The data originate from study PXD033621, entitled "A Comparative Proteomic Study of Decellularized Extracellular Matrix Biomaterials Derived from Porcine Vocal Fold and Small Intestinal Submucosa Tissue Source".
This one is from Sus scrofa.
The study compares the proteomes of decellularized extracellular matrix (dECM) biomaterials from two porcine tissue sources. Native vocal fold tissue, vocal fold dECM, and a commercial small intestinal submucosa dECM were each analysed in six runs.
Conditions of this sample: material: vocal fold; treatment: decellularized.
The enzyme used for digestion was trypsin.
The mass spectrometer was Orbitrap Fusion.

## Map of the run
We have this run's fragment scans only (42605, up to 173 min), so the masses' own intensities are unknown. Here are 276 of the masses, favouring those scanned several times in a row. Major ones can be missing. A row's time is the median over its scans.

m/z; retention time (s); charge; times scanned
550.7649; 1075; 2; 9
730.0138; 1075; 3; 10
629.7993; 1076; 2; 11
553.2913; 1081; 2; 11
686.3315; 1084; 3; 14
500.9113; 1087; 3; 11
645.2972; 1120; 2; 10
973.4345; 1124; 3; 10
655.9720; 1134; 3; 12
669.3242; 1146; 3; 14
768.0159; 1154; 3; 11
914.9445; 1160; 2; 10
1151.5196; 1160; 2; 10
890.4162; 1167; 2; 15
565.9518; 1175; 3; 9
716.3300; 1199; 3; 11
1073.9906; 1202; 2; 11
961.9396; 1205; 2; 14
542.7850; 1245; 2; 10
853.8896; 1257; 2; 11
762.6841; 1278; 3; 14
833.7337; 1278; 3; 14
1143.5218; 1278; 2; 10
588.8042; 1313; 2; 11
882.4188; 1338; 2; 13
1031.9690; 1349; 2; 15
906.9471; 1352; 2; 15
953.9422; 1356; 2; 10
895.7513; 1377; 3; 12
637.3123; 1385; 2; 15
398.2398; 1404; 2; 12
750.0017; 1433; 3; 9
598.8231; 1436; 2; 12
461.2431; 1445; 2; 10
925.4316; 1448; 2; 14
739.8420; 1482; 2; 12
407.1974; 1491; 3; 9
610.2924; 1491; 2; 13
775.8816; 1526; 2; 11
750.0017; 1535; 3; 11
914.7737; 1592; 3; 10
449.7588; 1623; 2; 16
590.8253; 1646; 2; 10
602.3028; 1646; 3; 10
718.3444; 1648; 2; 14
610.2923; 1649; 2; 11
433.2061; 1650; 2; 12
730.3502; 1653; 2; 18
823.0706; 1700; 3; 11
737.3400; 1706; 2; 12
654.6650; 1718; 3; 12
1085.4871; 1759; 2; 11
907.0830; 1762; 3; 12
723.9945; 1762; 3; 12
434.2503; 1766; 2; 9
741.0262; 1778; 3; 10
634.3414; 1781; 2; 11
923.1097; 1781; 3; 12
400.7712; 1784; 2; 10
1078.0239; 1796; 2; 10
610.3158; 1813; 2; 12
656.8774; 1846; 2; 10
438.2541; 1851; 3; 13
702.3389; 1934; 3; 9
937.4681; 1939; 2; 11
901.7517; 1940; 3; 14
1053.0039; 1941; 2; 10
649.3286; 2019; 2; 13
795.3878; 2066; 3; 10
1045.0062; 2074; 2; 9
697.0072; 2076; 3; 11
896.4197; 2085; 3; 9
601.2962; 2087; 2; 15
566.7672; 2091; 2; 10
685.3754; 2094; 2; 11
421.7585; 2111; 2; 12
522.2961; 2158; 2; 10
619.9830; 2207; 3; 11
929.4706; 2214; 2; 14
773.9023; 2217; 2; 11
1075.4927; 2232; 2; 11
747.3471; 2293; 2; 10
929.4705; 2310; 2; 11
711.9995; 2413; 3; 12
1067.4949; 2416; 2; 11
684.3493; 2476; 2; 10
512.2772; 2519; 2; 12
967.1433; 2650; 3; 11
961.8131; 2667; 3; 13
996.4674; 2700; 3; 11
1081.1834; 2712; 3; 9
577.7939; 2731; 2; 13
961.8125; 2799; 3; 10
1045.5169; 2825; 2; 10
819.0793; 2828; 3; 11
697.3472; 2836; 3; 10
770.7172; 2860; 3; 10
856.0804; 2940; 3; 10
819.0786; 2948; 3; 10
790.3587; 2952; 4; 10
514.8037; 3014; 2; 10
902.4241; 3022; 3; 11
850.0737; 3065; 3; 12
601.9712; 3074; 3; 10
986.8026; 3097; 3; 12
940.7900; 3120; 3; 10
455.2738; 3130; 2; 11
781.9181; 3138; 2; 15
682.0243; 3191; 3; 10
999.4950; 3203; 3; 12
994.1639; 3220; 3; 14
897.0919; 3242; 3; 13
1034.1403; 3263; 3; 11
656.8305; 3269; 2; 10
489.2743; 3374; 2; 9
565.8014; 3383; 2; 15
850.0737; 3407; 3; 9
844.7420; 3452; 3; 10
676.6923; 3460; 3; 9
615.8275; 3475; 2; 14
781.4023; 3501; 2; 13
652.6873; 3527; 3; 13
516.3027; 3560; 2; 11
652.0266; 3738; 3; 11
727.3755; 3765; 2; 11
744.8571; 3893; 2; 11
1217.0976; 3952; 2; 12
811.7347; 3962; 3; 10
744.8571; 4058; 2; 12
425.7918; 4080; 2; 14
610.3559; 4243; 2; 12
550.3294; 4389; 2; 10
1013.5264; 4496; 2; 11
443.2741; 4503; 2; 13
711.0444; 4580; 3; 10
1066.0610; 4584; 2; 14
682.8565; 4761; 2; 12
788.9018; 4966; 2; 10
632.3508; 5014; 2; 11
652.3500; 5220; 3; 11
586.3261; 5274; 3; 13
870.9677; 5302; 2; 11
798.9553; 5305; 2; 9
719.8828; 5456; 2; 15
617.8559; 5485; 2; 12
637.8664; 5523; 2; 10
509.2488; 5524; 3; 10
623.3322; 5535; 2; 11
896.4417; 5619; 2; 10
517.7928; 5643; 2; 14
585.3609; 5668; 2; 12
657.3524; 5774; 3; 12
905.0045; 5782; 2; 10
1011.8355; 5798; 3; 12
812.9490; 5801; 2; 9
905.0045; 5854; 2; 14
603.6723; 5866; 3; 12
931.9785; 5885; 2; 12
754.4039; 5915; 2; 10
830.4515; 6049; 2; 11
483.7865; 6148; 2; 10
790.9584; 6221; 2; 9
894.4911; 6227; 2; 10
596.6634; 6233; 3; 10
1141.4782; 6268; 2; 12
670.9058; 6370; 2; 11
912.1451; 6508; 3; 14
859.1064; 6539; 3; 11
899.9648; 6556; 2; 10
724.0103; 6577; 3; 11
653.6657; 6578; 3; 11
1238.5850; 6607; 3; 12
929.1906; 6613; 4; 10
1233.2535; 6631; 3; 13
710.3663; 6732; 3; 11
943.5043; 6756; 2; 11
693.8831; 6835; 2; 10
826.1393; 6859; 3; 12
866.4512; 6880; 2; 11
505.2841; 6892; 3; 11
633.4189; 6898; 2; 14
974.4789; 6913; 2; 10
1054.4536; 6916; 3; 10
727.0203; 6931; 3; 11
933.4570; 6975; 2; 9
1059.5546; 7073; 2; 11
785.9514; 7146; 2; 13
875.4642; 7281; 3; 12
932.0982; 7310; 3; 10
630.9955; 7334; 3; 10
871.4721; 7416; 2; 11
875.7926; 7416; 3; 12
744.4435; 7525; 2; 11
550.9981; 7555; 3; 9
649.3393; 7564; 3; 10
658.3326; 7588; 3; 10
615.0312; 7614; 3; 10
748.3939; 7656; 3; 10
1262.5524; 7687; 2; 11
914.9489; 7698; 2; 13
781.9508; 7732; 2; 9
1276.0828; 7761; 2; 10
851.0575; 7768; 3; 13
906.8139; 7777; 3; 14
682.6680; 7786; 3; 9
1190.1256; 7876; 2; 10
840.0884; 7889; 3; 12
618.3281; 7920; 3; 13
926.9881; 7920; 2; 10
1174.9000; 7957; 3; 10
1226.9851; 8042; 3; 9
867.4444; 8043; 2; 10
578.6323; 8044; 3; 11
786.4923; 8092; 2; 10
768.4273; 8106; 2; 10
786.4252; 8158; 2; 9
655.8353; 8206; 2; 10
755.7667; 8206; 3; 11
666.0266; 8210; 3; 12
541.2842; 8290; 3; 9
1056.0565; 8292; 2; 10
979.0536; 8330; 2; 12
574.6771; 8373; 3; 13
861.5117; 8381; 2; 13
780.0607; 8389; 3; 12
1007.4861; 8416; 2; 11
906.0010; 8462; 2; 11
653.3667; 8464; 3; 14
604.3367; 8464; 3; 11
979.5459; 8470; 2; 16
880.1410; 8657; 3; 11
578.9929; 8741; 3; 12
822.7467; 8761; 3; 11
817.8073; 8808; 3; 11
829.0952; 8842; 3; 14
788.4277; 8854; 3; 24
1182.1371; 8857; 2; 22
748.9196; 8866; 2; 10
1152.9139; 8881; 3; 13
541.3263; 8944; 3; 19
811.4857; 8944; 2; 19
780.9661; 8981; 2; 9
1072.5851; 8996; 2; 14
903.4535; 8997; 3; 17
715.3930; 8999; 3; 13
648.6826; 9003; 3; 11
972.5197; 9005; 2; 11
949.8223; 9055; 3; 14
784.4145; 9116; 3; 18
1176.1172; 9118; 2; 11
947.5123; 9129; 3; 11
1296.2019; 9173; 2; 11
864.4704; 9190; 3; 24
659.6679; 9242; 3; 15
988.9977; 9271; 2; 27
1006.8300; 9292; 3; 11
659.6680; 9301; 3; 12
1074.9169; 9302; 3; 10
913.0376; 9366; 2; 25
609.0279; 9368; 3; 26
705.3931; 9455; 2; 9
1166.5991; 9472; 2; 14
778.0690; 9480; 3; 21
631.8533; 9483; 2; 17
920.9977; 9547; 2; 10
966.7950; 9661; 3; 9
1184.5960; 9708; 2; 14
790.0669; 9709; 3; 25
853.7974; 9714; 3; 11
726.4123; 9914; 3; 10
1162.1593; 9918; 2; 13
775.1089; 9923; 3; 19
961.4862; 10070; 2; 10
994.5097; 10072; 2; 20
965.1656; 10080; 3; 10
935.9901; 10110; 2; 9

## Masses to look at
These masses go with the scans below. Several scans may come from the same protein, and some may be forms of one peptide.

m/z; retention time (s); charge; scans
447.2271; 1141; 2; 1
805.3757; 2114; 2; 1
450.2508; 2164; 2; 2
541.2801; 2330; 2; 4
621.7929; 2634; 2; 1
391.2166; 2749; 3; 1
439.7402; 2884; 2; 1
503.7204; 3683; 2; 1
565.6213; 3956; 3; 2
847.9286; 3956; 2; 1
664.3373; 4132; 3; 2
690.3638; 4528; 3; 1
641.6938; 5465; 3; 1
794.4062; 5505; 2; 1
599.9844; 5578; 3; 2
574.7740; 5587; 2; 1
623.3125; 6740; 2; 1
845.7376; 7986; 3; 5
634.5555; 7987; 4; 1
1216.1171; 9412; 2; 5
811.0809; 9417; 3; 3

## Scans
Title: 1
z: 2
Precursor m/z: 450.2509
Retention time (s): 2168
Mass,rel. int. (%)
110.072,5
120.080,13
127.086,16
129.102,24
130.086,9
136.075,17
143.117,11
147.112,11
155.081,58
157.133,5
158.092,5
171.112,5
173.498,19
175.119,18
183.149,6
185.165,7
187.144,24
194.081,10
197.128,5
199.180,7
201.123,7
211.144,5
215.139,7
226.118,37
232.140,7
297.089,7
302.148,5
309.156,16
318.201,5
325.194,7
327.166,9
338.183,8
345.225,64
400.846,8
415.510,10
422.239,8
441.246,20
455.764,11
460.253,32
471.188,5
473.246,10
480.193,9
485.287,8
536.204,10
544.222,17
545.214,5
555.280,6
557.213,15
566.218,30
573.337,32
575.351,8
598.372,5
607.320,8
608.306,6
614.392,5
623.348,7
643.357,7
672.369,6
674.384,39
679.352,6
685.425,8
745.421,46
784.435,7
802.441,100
Interpretation: PGATLDLGR - firm
From: Cytidine monophosphate-N-acetylneuraminic acid hydroxylase (A0A4X1VGH1)
Marked peaks: 127.086 = a2+, 143.117 = int(LG-CO), 155.081 = b2+, 158.092 = y1-NH3+, 171.112 = int(LG), 175.119 = y1+, 187.144 = int(TL-CO), 197.128 = int(TL-H2O), 215.139 = int(TL), 226.118 = b3+, 232.140 = y2+, 309.156 = b4-H2O+, 327.166 = b4+, 345.225 = y3+, 422.239 = b5-H2O+, 441.246 = prec-H2O++, 460.253 = y4+, 555.280 = b6+, 573.337 = y5+, 674.384 = y6+, 745.421 = y7+, 784.435 = y8-H2O+, 802.441 = y8+

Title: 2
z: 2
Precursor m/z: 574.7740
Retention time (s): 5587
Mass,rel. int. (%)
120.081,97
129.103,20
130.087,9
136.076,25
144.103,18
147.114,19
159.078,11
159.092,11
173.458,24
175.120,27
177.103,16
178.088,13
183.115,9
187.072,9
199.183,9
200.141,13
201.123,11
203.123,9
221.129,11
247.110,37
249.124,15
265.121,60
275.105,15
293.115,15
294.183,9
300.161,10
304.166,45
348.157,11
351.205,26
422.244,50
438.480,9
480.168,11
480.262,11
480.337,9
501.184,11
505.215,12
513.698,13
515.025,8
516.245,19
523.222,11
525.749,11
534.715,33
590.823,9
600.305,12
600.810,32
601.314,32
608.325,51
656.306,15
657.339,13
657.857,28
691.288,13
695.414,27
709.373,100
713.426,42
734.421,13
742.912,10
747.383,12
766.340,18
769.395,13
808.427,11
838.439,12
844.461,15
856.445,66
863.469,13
Interpretation: EYFTWAGFK - firm
From: Cytidine monophosphate-N-acetylneuraminic acid hydroxylase (A0A4X1VGH1)
Marked peaks: 120.081 = immonium F, 129.103 = y1-H2O+, 130.087 = y1-NH3+, 136.076 = immonium Y, 147.114 = y1+, 159.092 = immonium W, 221.129 = int(FT-CO), 249.124 = int(FT), 265.121 = a2+, 275.105 = b2-H2O+, 293.115 = b2+, 294.183 = y2+, 351.205 = y3+, 422.244 = y4+, 523.222 = b4-H2O+, 608.325 = y5+, 709.373 = y6+, 838.439 = y7-H2O+, 856.445 = y7+

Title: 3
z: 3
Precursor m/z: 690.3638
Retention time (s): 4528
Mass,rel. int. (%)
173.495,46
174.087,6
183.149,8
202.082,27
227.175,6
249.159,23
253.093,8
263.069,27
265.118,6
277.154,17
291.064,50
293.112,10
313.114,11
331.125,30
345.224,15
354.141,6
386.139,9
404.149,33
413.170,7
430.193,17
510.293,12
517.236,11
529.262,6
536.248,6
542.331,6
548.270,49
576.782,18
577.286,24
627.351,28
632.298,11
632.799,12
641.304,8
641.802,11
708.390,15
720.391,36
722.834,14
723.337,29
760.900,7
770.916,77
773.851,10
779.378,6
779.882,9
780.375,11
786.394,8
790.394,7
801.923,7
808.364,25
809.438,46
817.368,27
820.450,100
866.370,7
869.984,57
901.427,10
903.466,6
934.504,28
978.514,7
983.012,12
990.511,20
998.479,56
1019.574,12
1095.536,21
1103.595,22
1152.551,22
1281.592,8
Interpretation: NSEVVTWTPRPGATLDLGR - good
From: Cytidine monophosphate-N-acetylneuraminic acid hydroxylase (A0A4X1VGH1)
Marked peaks: 174.087 = a2+, 202.082 = b2+, 313.114 = b3-H2O+, 331.125 = b3+, 345.224 = y3+, 413.170 = b4-NH3+, 430.193 = b4+, 529.262 = b5+, 577.286 = b10-NH3++, 627.351 = y12++, 720.391 = y13++, 770.916 = y14++, 820.450 = y15++, 869.984 = y16++, 934.504 = y17++

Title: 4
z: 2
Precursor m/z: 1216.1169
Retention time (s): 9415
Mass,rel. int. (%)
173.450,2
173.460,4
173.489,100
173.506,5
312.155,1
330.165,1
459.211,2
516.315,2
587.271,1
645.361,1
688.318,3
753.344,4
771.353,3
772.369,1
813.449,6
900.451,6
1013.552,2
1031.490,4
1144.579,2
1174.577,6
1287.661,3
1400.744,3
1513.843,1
Interpretation: (+42.01)-SSIEQTTEILLC(+58.01)LSPAEAANLK - firm
From: Cytidine monophosphate-N-acetylneuraminic acid hydroxylase (A0A4X1VGH1)
Marked peaks: 312.155 = b3-H2O+, 330.165 = b3+, 459.211 = b4+, 516.315 = y5+, 587.271 = b5+, 645.361 = y6+, 688.318 = b6+, 771.353 = b7-H2O+, 813.449 = y8+, 1013.552 = y10+, 1031.490 = b9+, 1144.579 = b10+, 1174.577 = y11+, 1287.661 = y12+, 1400.744 = y13+, 1513.843 = y14+

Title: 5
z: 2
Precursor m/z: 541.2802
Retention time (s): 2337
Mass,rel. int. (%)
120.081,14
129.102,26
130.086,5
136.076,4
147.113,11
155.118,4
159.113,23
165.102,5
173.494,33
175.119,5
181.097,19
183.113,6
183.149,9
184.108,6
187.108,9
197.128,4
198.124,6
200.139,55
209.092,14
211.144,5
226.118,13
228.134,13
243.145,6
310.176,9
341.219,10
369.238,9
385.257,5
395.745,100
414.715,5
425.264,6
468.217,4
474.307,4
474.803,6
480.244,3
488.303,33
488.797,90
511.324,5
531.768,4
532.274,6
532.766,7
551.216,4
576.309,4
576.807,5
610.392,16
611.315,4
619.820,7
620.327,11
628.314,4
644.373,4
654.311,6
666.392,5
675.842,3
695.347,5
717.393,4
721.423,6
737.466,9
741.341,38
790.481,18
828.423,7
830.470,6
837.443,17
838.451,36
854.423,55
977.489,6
Interpretation: NLLSNTEYK - firm
From: Collagen alpha-1(XIV) chain (A0A480NIR7)
Marked peaks: 129.102 = y1-H2O+, 130.086 = y1-NH3+, 136.076 = immonium Y, 147.113 = y1+, 200.139 = a2+, 228.134 = b2+, 310.176 = y2+, 341.219 = b3+, 532.274 = prec-H2O++, 532.766 = prec-NH3++, 654.311 = y5+, 741.341 = y6+, 854.423 = y7+

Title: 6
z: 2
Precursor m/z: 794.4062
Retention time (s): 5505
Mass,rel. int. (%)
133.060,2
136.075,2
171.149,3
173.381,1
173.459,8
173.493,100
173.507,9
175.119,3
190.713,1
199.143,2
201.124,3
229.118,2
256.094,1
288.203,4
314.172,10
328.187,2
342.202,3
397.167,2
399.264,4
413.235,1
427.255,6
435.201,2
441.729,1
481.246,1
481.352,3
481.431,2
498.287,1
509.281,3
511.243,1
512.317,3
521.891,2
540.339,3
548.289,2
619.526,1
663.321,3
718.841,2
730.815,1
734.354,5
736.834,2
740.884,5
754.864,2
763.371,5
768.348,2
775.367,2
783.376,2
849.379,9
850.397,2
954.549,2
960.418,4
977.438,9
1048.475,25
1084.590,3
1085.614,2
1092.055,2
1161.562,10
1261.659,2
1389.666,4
Interpretation: VVDLLAQDADIVC(+58.01)R - firm
From: Adenylosuccinate synthetase isozyme 2 (ADSS2, A4Z6H1)
Marked peaks: 171.149 = a2+, 175.119 = y1+, 199.143 = b2+, 314.172 = b3+, 328.187 = int(VDL), 342.202 = int(DLL), 399.264 = a4+, 427.255 = b4+, 435.201 = y3+, 540.339 = b5+, 548.289 = y4+, 663.321 = y5+, 734.354 = y6+, 849.379 = y7+, 960.418 = y8-NH3+, 977.438 = y8+, 1048.475 = y9+, 1161.562 = y10+, 1389.666 = y12+

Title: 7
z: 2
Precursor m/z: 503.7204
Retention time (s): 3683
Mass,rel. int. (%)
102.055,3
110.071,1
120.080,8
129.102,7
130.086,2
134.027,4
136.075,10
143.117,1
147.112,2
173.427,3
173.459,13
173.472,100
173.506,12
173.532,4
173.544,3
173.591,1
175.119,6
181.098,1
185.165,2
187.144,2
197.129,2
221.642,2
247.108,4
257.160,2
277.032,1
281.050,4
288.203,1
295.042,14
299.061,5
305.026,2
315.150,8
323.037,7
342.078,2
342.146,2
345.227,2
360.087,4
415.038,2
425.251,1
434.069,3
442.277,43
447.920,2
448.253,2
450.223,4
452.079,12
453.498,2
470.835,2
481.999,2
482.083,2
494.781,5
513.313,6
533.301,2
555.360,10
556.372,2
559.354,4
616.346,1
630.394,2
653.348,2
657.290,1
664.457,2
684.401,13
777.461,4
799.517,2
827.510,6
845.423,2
Interpretation: C(+58.01)C(+58.01)ELPGLR - firm
From: Collagen alpha-1(XIV) chain (A0A480NIR7)
Marked peaks: 102.055 = immonium E, 134.027 = a1+, 175.119 = y1+, 221.642 = y4++, 288.203 = y2+, 295.042 = a2+, 305.026 = b2-H2O+, 323.037 = b2+, 345.227 = y3+, 425.251 = y4-NH3+, 434.069 = b3-H2O+, 442.277 = y4+, 452.079 = b3+, 555.360 = y5+, 684.401 = y6+, 845.423 = y7+

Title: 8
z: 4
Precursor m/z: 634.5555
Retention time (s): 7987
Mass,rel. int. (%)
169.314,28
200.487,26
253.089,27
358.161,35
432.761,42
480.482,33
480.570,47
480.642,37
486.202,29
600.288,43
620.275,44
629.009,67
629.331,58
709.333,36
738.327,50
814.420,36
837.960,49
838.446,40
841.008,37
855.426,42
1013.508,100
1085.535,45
Interpretation: IEDELITFVC(+58.01)ETASATC(+58.01)PLVHK - good
From: Collagen alpha-1(XIV) chain (A0A480NIR7)
Marked peaks: 358.161 = b3+, 600.288 = b5+, 738.327 = y13++, 814.420 = b7+, 1013.508 = y9+

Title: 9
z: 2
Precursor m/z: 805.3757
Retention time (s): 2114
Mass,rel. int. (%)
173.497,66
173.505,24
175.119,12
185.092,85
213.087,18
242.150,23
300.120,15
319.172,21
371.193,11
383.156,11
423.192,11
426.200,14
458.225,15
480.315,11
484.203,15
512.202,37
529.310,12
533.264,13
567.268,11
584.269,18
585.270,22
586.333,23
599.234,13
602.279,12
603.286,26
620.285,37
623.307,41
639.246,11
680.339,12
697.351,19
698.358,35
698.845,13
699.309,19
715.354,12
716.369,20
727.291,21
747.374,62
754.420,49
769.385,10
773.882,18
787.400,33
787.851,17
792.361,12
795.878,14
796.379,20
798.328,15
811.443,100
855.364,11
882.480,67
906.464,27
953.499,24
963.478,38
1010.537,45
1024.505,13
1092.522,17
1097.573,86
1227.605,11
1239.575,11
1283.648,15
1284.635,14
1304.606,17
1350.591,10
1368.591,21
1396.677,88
Interpretation: LQEM(+15.99)EGPSVSIM(+15.99)EK - firm
From: Collagen alpha-1(XIV) chain (A0A480NIR7)
Marked peaks: 242.150 = b2+, 371.193 = b3+, 423.192 = y3+, 620.285 = y11++, 623.307 = y5+, 796.379 = prec-H2O++, 906.464 = y8+, 963.478 = y9+, 1092.522 = y10+, 1239.575 = y11+, 1304.606 = y12-CH4SO+, 1350.591 = y12-H2O+, 1368.591 = y12+

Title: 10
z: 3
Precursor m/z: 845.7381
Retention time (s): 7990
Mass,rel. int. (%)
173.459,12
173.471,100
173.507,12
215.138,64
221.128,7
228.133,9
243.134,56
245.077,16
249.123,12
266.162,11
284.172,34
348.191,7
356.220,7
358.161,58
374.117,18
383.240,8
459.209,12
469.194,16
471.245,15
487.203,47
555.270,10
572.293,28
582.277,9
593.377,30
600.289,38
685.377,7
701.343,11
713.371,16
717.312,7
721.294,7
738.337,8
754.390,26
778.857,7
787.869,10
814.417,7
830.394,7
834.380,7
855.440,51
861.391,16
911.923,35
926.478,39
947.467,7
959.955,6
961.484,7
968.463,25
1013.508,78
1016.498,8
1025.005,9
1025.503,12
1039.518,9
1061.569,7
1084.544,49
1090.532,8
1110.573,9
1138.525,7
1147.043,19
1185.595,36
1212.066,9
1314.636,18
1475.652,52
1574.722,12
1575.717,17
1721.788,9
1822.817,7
The same neutral mass as scan 8, in a different charge state and at about the same time. The peaks in common include scan 8's b3+, b5+, b7+, y9+ and y13++.
Interpretation: IEDELITFVC(+58.01)ETASATC(+58.01)PLVHK - firm
From: Collagen alpha-1(XIV) chain (A0A480NIR7)
Marked peaks: 215.138 = a2+, 221.128 = int(TF-CO), 243.134 = b2+, 245.077 = int(ED), 249.123 = int(TF), 266.162 = y2-H2O+, 284.172 = y2+, 348.191 = int(TFV), 356.220 = int(ELI), 358.161 = b3+, 374.117 = int(EDE), 383.240 = y3+, 459.209 = a4+, 469.194 = b4-H2O+, 471.245 = int(DELI), 487.203 = b4+, 572.293 = a5+, 582.277 = b5-H2O+, 593.377 = y5+, 600.289 = b5+, 685.377 = a6+, 713.371 = b6+, 738.337 = y13++, 754.390 = y6+, 778.857 = y14-H2O++, 787.869 = y14++, 814.417 = b7+, 855.440 = y7+, 861.391 = y15++, 911.923 = y16++, 926.478 = y8+, 959.955 = y17-NH3++, 961.484 = b8+, 968.463 = y17++, 1013.508 = y9+, 1016.498 = y18-NH3++, 1025.005 = y18++, 1025.503 = y18++ M+1, 1084.544 = y10+, 1138.525 = y20-NH3++, 1147.043 = y20++, 1185.595 = y11+, 1314.636 = y12+, 1475.652 = y13+, 1574.722 = y14+, 1575.717 = y14+ M+1, 1721.788 = y15+, 1822.817 = y16+

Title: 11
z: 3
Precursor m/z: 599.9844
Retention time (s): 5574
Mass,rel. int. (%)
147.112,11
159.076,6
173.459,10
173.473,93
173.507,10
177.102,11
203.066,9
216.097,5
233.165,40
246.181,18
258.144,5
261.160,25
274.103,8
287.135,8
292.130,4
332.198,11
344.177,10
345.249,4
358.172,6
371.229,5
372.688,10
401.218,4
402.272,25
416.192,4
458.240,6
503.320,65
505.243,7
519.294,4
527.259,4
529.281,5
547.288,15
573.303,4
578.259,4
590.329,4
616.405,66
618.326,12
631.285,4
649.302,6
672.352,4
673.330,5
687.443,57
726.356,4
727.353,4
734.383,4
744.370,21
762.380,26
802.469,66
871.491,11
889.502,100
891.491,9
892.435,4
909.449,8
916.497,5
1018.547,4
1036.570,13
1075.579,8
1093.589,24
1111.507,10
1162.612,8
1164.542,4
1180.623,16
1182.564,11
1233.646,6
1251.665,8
Interpretation: IFASQASGFSDALTGVVK - firm
From: Collagen alpha-1(XIV) chain (A0A480NIR7)
Marked peaks: 147.112 = y1+, 159.076 = int(AS), 203.066 = int(SD), 216.097 = int(SQ), 233.165 = a2+, 246.181 = y2+, 258.144 = int(TGV), 261.160 = b2+, 274.103 = int(SDA), 287.135 = int(ASQ), 292.130 = int(SGF), 332.198 = b3+, 345.249 = y3+, 358.172 = int(ASQA), 371.229 = int(LTGV), 401.218 = b4-H2O+, 402.272 = y4+, 503.320 = y5+, 519.294 = a5+, 529.281 = b5-H2O+, 547.288 = b5+, 590.329 = a6+, 616.405 = y6+, 618.326 = b6+, 687.443 = y7+, 734.383 = a8+, 744.370 = b8-H2O+, 762.380 = b8+, 802.469 = y8+, 871.491 = y9-H2O+, 889.502 = y9+, 909.449 = b9+, 1036.570 = y10+, 1075.579 = y11-H2O+, 1093.589 = y11+, 1111.507 = b11+, 1162.612 = y12-H2O+, 1164.542 = b12-H2O+, 1180.623 = y12+, 1233.646 = y13-H2O+, 1251.665 = y13+

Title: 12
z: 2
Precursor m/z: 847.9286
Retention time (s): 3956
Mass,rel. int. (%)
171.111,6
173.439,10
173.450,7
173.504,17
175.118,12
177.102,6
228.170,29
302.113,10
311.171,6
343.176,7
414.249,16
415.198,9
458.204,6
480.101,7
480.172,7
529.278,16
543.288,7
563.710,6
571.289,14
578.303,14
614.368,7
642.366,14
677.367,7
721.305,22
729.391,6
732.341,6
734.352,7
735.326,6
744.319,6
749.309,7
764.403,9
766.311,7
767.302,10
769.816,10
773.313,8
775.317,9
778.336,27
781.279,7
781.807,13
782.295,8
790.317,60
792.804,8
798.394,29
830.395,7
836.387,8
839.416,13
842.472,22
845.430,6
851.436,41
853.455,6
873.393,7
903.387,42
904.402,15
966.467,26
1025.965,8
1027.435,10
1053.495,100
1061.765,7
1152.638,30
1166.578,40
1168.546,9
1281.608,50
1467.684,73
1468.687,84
Interpretation: VKWDISDSSVQQFR - firm
From: Collagen alpha-1(XIV) chain (A0A480NIR7)
Marked peaks: 175.118 = y1+, 228.170 = b2+, 302.113 = int(WD), 414.249 = b3+, 415.198 = int(WDI), 529.278 = b4+, 543.288 = int(KWDI), 578.303 = y4+, 614.368 = a5+, 642.366 = b5+, 677.367 = y5+, 729.391 = b6+, 734.352 = y12++, 764.403 = y6+, 798.394 = y13++, 839.416 = prec-NH3++, 851.436 = y7+, 966.467 = y8+, 1053.495 = y9+, 1166.578 = y10+, 1281.608 = y11+, 1467.684 = y12+, 1468.687 = y12+ M+1

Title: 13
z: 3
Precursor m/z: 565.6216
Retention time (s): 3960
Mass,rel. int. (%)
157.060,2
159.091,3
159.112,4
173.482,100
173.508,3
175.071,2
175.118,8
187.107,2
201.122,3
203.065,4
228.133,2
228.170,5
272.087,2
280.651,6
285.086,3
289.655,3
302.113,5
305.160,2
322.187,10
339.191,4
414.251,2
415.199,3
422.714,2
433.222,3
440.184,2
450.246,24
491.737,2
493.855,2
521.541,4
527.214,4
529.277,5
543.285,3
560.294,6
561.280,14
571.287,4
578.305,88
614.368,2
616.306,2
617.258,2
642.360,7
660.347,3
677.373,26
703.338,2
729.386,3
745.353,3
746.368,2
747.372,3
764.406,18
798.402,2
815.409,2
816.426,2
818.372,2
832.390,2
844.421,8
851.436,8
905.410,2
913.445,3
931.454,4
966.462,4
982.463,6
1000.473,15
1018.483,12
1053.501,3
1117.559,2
Same neutral mass as scan 12, in a different charge state and at about the same time. The peaks in common include that scan's y1+, y4+, y5+, y6+, y7+, y8+, y9+ and y13++.
Interpretation: VKWDISDSSVQQFR - firm
From: Collagen alpha-1(XIV) chain (A0A480NIR7)
Marked peaks: 157.060 = int(SS-H2O), 159.091 = immonium W, 159.112 = int(SV-CO), 175.071 = int(SS), 175.118 = y1+, 187.107 = int(SV), 201.122 = int(IS), 203.065 = int(SD), 228.133 = int(VQ), 228.170 = b2+, 289.655 = y4++, 302.113 = int(WD), 305.160 = y2-NH3+, 322.187 = y2+, 339.191 = y5++, 414.251 = b3+, 415.199 = int(WDI), 422.714 = b7++, 433.222 = y3-NH3+, 450.246 = y3+, 529.277 = b4+, 560.294 = y4-H2O+, 561.280 = y4-NH3+, 578.305 = y4+, 614.368 = a5+, 642.360 = b5+, 660.347 = y5-NH3+, 677.373 = y5+, 729.386 = b6+, 747.372 = y6-NH3+, 764.406 = y6+, 798.402 = y13++, 816.426 = a7+, 844.421 = b7+, 851.436 = y7+, 913.445 = b8-H2O+, 931.454 = b8+, 966.462 = y8+, 1000.473 = b9-H2O+, 1018.483 = b9+, 1053.501 = y9+, 1117.559 = b10+

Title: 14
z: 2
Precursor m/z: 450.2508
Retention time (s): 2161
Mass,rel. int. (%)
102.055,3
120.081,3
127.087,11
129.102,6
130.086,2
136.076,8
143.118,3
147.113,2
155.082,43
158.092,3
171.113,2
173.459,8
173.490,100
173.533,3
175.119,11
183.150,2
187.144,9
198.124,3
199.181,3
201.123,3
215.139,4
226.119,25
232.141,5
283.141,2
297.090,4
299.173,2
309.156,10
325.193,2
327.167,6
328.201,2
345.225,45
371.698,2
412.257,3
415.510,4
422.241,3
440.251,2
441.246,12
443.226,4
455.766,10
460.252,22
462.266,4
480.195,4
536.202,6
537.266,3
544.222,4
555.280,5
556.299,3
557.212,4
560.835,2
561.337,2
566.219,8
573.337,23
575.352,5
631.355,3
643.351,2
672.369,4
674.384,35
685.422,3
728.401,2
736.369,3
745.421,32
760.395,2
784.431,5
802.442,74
The same precursor as scan 1 and at about the same time. The peaks in common include scan 1's y1+, y2+, y3+, y4+, y5+, y6+, y7+ and y8+.
Interpretation: PGATLDLGR - firm
From: Cytidine monophosphate-N-acetylneuraminic acid hydroxylase (A0A4X1VGH1)
Marked peaks: 127.087 = a2+, 143.118 = int(LG-CO), 155.082 = b2+, 158.092 = y1-NH3+, 171.113 = int(LG), 175.119 = y1+, 187.144 = int(TL-CO), 198.124 = a3+, 215.139 = int(TL), 226.119 = b3+, 232.141 = y2+, 299.173 = a4+, 309.156 = b4-H2O+, 327.167 = b4+, 328.201 = y3-NH3+, 345.225 = y3+, 412.257 = a5+, 422.241 = b5-H2O+, 440.251 = b5+, 441.246 = prec-H2O++, 443.226 = y4-NH3+, 460.252 = y4+, 537.266 = b6-H2O+, 555.280 = b6+, 573.337 = y5+, 674.384 = y6+, 728.401 = y7-NH3+, 745.421 = y7+, 784.431 = y8-H2O+, 802.442 = y8+

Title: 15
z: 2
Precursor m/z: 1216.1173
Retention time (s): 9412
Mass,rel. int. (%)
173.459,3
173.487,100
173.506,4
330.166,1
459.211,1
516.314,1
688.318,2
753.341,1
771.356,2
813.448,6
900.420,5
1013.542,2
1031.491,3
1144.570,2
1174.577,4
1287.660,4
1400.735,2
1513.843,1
Same precursor as scan 4 and at about the same time. Shared peaks include scan 4's b9+, b10+, y5+, y8+, y11+, y12+, y13+ and y14+.
Interpretation: (+42.01)-SSIEQTTEILLC(+58.01)LSPAEAANLK - good
From: Cytidine monophosphate-N-acetylneuraminic acid hydroxylase (A0A4X1VGH1)
Marked peaks: 330.166 = b3+, 459.211 = b4+, 516.314 = y5+, 688.318 = b6+, 771.356 = b7-H2O+, 813.448 = y8+, 1031.491 = b9+, 1144.570 = b10+, 1174.577 = y11+, 1287.660 = y12+, 1400.735 = y13+, 1513.843 = y14+

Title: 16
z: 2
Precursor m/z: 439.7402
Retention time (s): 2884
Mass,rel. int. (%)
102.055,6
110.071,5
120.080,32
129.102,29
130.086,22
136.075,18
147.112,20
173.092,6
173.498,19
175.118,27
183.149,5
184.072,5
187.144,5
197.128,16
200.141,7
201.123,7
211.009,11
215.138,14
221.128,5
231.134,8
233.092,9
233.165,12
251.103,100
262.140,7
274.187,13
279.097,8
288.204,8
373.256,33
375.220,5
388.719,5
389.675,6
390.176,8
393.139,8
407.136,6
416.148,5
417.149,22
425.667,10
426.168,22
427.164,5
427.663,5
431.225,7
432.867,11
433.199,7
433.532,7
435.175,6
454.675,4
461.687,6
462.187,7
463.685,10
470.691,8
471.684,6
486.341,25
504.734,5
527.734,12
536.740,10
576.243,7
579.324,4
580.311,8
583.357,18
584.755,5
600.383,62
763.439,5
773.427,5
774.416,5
Interpretation: DYNLVVR - firm
From: Cytidine monophosphate-N-acetylneuraminic acid hydroxylase (A0A4X1VGH1)
Marked peaks: 136.075 = immonium Y, 175.118 = y1+, 251.103 = a2+, 274.187 = y2+, 279.097 = b2+, 373.256 = y3+, 393.139 = b3+, 431.225 = prec-NH3++, 486.341 = y4+, 583.357 = y5-NH3+, 600.383 = y5+, 763.439 = y6+

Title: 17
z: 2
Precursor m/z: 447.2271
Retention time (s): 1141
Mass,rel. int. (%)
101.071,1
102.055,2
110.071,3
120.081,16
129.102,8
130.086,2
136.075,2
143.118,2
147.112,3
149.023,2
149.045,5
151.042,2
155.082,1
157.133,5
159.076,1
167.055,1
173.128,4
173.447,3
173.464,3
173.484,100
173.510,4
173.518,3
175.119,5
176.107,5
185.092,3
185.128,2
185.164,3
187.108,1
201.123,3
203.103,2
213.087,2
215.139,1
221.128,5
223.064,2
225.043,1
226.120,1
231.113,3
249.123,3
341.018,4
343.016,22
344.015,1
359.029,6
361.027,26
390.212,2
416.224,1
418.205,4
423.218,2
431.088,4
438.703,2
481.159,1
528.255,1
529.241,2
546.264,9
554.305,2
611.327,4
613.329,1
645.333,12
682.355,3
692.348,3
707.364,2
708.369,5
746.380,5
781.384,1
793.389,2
Interpretation: FTVQNER - firm
From: Phospholipid scramblase (PLSCR1, A0A8D0UHS5)
Marked peaks: 101.071 = immonium Q, 102.055 = immonium E, 120.081 = immonium F, 175.119 = y1+, 221.128 = a2+, 231.113 = b2-H2O+, 249.123 = b2+, 418.205 = y3+, 528.255 = y4-H2O+, 529.241 = y4-NH3+, 546.264 = y4+, 645.333 = y5+, 746.380 = y6+

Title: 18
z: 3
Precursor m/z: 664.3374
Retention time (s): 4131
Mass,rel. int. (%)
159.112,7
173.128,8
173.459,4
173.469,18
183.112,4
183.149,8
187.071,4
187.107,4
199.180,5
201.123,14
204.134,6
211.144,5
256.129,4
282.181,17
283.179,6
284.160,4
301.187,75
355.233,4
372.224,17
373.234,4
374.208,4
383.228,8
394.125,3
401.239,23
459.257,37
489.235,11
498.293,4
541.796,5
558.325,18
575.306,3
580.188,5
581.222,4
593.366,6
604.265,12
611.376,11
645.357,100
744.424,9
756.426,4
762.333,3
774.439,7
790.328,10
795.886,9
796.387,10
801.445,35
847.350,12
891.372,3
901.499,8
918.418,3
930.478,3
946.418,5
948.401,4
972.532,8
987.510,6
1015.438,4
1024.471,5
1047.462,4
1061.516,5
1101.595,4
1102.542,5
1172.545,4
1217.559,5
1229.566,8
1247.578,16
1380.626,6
Interpretation: VTVTPIYDDGEGVSVSAPGK - firm
From: Collagen alpha-1(XIV) chain (A0A480NIR7)
Marked peaks: 173.128 = a2+, 183.112 = b2-H2O+, 183.149 = int(PI-CO), 187.071 = int(GE), 187.107 = y2-NH3+, 201.123 = b2+, 204.134 = y2+, 211.144 = int(PI), 256.129 = int(SAP), 282.181 = b3-H2O+, 284.160 = y3-NH3+, 301.187 = y3+, 372.224 = y4+, 374.208 = int(PIY), 383.228 = b4-H2O+, 394.125 = int(YDD), 401.239 = b4+, 459.257 = y5+, 489.235 = int(PIYD), 498.293 = b5+, 558.325 = y6+, 593.366 = b6-H2O+, 604.265 = int(PIYDD), 611.376 = b6+, 645.357 = y7+, 744.424 = y8+, 756.426 = b7-H2O+, 774.439 = b7+, 795.886 = y16++, 796.387 = y16++ M+1, 801.445 = y9+, 987.510 = y11+, 1061.516 = b10+, 1102.542 = y12+, 1172.545 = b11-H2O+, 1217.559 = y13+, 1229.566 = b12-H2O+, 1247.578 = b12+, 1380.626 = y14+
Further peaks fit a co-eluting peptide: LLQAGGLVIEDAK (2+, m/z 663.89): 355.233 = b3+, 575.306 = y5+, 901.499 = y9+, 972.532 = y10+

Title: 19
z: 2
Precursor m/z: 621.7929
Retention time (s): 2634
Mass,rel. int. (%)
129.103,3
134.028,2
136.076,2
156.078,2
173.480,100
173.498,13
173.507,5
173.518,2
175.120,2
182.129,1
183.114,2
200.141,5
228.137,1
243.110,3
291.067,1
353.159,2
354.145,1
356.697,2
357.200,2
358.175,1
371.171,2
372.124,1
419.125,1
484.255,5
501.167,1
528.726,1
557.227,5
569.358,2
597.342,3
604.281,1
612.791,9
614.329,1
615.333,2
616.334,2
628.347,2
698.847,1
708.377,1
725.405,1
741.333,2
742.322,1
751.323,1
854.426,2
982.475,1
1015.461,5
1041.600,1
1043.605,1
Interpretation: QVC(+58.01)EQLIQSH - firm
From: Collagen alpha-1(XIV) chain (A0A480NIR7)
Marked peaks: 156.078 = y1+, 200.141 = a2+, 228.137 = b2+, 243.110 = y2+, 353.159 = y3-H2O+, 354.145 = y3-NH3+, 371.171 = y3+, 372.124 = b3-NH3+, 419.125 = int(C(+58.01)EQ), 484.255 = y4+, 501.167 = b4-NH3+, 597.342 = y5+, 612.791 = prec-H2O++, 708.377 = y6-NH3+, 725.405 = y6+, 741.333 = b6-H2O+, 742.322 = b6-NH3+, 854.426 = b7-H2O+, 982.475 = b8-H2O+, 1015.461 = y8+

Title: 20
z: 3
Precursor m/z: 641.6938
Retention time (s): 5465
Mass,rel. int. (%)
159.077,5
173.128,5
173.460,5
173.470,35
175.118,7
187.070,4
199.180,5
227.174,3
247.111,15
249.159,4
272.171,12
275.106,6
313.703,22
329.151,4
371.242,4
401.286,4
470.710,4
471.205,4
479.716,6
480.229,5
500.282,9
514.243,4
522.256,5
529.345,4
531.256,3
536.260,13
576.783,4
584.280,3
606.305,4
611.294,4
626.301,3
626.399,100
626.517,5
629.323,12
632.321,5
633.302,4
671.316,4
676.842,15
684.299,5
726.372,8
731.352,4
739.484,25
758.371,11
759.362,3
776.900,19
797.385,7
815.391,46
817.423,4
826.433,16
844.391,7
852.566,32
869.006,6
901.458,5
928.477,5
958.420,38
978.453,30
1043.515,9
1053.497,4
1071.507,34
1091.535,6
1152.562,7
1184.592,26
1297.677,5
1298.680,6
Interpretation: DATSRPTDNILIPQLIR - firm
From: Translocation protein SEC63 homolog (A0A8D0TDZ7)
Marked peaks: 159.077 = a2+, 175.118 = y1+, 187.070 = b2+, 199.180 = int(IL-CO), 227.174 = int(IL), 313.703 = y5++, 401.286 = y3+, 470.710 = b9-H2O++, 471.205 = b9-NH3++, 479.716 = b9++, 529.345 = y4+, 531.256 = b5+, 536.260 = b10++, 584.280 = b11-NH3++, 626.399 = y5+, 739.484 = y6+, 844.391 = b8+, 852.566 = y7+, 869.006 = y15++, 958.420 = b9+, 1043.515 = a10+, 1053.497 = b10-H2O+, 1071.507 = b10+, 1184.592 = b11+, 1297.677 = b12+, 1298.680 = b12+ M+1

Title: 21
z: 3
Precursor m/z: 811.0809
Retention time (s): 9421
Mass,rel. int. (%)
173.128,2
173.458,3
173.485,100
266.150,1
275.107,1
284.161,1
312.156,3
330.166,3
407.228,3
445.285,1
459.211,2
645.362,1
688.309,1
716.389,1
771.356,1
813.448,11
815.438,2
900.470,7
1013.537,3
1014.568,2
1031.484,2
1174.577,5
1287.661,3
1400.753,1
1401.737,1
The same neutral mass as scan 15, in a different charge state and at about the same time. Recurring here: that scan's b3+, b4+, b6+, b9+, y8+, y11+, y12+ and y13+.
Interpretation: (+42.01)-SSIEQTTEILLC(+58.01)LSPAEAANLK - firm
From: Cytidine monophosphate-N-acetylneuraminic acid hydroxylase (A0A4X1VGH1)
Marked peaks: 312.156 = b3-H2O+, 330.166 = b3+, 407.228 = y8++, 445.285 = y4+, 459.211 = b4+, 645.362 = y6+, 688.309 = b6+, 716.389 = y7+, 771.356 = b7-H2O+, 813.448 = y8+, 900.470 = y9+, 1031.484 = b9+, 1174.577 = y11+, 1287.661 = y12+, 1400.753 = y13+

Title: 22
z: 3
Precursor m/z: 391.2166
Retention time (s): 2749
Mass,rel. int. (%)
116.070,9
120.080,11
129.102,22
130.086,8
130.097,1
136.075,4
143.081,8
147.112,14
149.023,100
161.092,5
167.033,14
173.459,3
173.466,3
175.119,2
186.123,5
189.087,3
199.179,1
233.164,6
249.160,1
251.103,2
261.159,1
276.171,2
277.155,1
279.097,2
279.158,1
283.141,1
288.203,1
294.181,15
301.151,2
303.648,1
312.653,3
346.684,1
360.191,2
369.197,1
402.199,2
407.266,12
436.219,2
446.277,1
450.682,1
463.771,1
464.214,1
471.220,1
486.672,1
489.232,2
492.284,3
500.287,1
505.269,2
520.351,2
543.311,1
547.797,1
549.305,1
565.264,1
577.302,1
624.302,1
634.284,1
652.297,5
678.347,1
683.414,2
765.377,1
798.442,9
Interpretation: STGKDYILFK - firm
From: Cytidine monophosphate-N-acetylneuraminic acid hydroxylase (A0A4X1VGH1)
Marked peaks: 120.080 = immonium F, 129.102 = y1-H2O+, 130.086 = y1-NH3+, 136.075 = immonium Y, 147.112 = y1+, 161.092 = a2+, 189.087 = b2+, 276.171 = y2-H2O+, 277.155 = y2-NH3+, 294.181 = y2+, 301.151 = int(GKD), 402.199 = int(TGKD), 407.266 = y3+, 463.771 = y7++, 464.214 = int(GKDY), 471.220 = b5-H2O+, 489.232 = b5+, 492.284 = y8++, 505.269 = int(DYIL), 520.351 = y4+, 624.302 = a6+, 634.284 = b6-H2O+, 652.297 = b6+, 683.414 = y5+, 765.377 = b7+, 798.442 = y6+

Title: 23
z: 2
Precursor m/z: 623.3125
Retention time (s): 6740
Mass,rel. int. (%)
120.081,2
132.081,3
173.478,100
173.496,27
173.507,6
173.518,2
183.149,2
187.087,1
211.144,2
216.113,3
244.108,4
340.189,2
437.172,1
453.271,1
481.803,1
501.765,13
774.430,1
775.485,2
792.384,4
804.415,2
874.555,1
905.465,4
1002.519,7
Interpretation: GWPLELLC(+58.01)EK - good
From: Interleukin enhancer binding factor 3 (ILF3, A0A8D1N1Q8)
Marked peaks: 216.113 = a2+, 244.108 = b2+, 437.172 = y3+, 501.765 = y8++, 792.384 = y6+, 905.465 = y7+, 1002.519 = y8+

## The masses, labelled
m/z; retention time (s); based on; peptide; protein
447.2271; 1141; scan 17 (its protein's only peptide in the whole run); FTVQNER; PLSCR1 (rests on one peptide)
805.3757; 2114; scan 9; LQEM(+15.99)EGPSVSIM(+15.99)EK; Collagen alpha-1(XIV) chain (A0A480NIR7)
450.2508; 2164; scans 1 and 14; PGATLDLGR; Cytidine monophosphate-N-acetylneuraminic acid hydroxylase (A0A4X1VGH1)
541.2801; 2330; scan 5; NLLSNTEYK; Collagen alpha-1(XIV) chain (A0A480NIR7)
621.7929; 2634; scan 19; QVC(+58.01)EQLIQSH; Collagen alpha-1(XIV) chain (A0A480NIR7)
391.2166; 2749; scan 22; STGKDYILFK; Cytidine monophosphate-N-acetylneuraminic acid hydroxylase (A0A4X1VGH1)
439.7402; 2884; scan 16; DYNLVVR; Cytidine monophosphate-N-acetylneuraminic acid hydroxylase (A0A4X1VGH1)
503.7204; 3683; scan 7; C(+58.01)C(+58.01)ELPGLR; Collagen alpha-1(XIV) chain (A0A480NIR7)
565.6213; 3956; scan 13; VKWDISDSSVQQFR; Collagen alpha-1(XIV) chain (A0A480NIR7)
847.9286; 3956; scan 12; VKWDISDSSVQQFR; Collagen alpha-1(XIV) chain (A0A480NIR7)
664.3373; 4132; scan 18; VTVTPIYDDGEGVSVSAPGK; Collagen alpha-1(XIV) chain (A0A480NIR7)
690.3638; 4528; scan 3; NSEVVTWTPRPGATLDLGR; Cytidine monophosphate-N-acetylneuraminic acid hydroxylase (A0A4X1VGH1)
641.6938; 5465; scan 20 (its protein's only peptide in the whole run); DATSRPTDNILIPQLIR; Translocation protein SEC63 homolog (A0A8D0TDZ7) (rests on one peptide)
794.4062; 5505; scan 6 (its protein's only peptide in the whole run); VVDLLAQDADIVC(+58.01)R; ADSS2 (rests on one peptide)
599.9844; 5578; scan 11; IFASQASGFSDALTGVVK; Collagen alpha-1(XIV) chain (A0A480NIR7)
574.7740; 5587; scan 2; EYFTWAGFK; Cytidine monophosphate-N-acetylneuraminic acid hydroxylase (A0A4X1VGH1)
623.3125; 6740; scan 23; GWPLELLC(+58.01)EK; ILF3
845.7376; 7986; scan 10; IEDELITFVC(+58.01)ETASATC(+58.01)PLVHK; Collagen alpha-1(XIV) chain (A0A480NIR7)
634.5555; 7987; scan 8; IEDELITFVC(+58.01)ETASATC(+58.01)PLVHK; Collagen alpha-1(XIV) chain (A0A480NIR7)
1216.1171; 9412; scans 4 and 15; (+42.01)-SSIEQTTEILLC(+58.01)LSPAEAANLK; Cytidine monophosphate-N-acetylneuraminic acid hydroxylase (A0A4X1VGH1)
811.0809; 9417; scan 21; (+42.01)-SSIEQTTEILLC(+58.01)LSPAEAANLK; Cytidine monophosphate-N-acetylneuraminic acid hydroxylase (A0A4X1VGH1)

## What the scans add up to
- Scans 1, 2, 3, 4, 14, 15, 16, 21 and 22: 6 peptides of Cytidine monophosphate-N-acetylneuraminic acid hydroxylase (A0A4X1VGH1). These scans cover residues 2-23, 33-42, 391-409 and 460-475 of its 577 residues.
- Scans 5, 7, 8, 9, 10, 11, 12, 13, 18 and 19: 8 peptides of Collagen alpha-1(XIV) chain (A0A480NIR7). These scans cover residues 753-766, 797-825, 899-916, 991-1004, 1201-1222, 1432-1439 and 1622-1631 of its 1796 residues.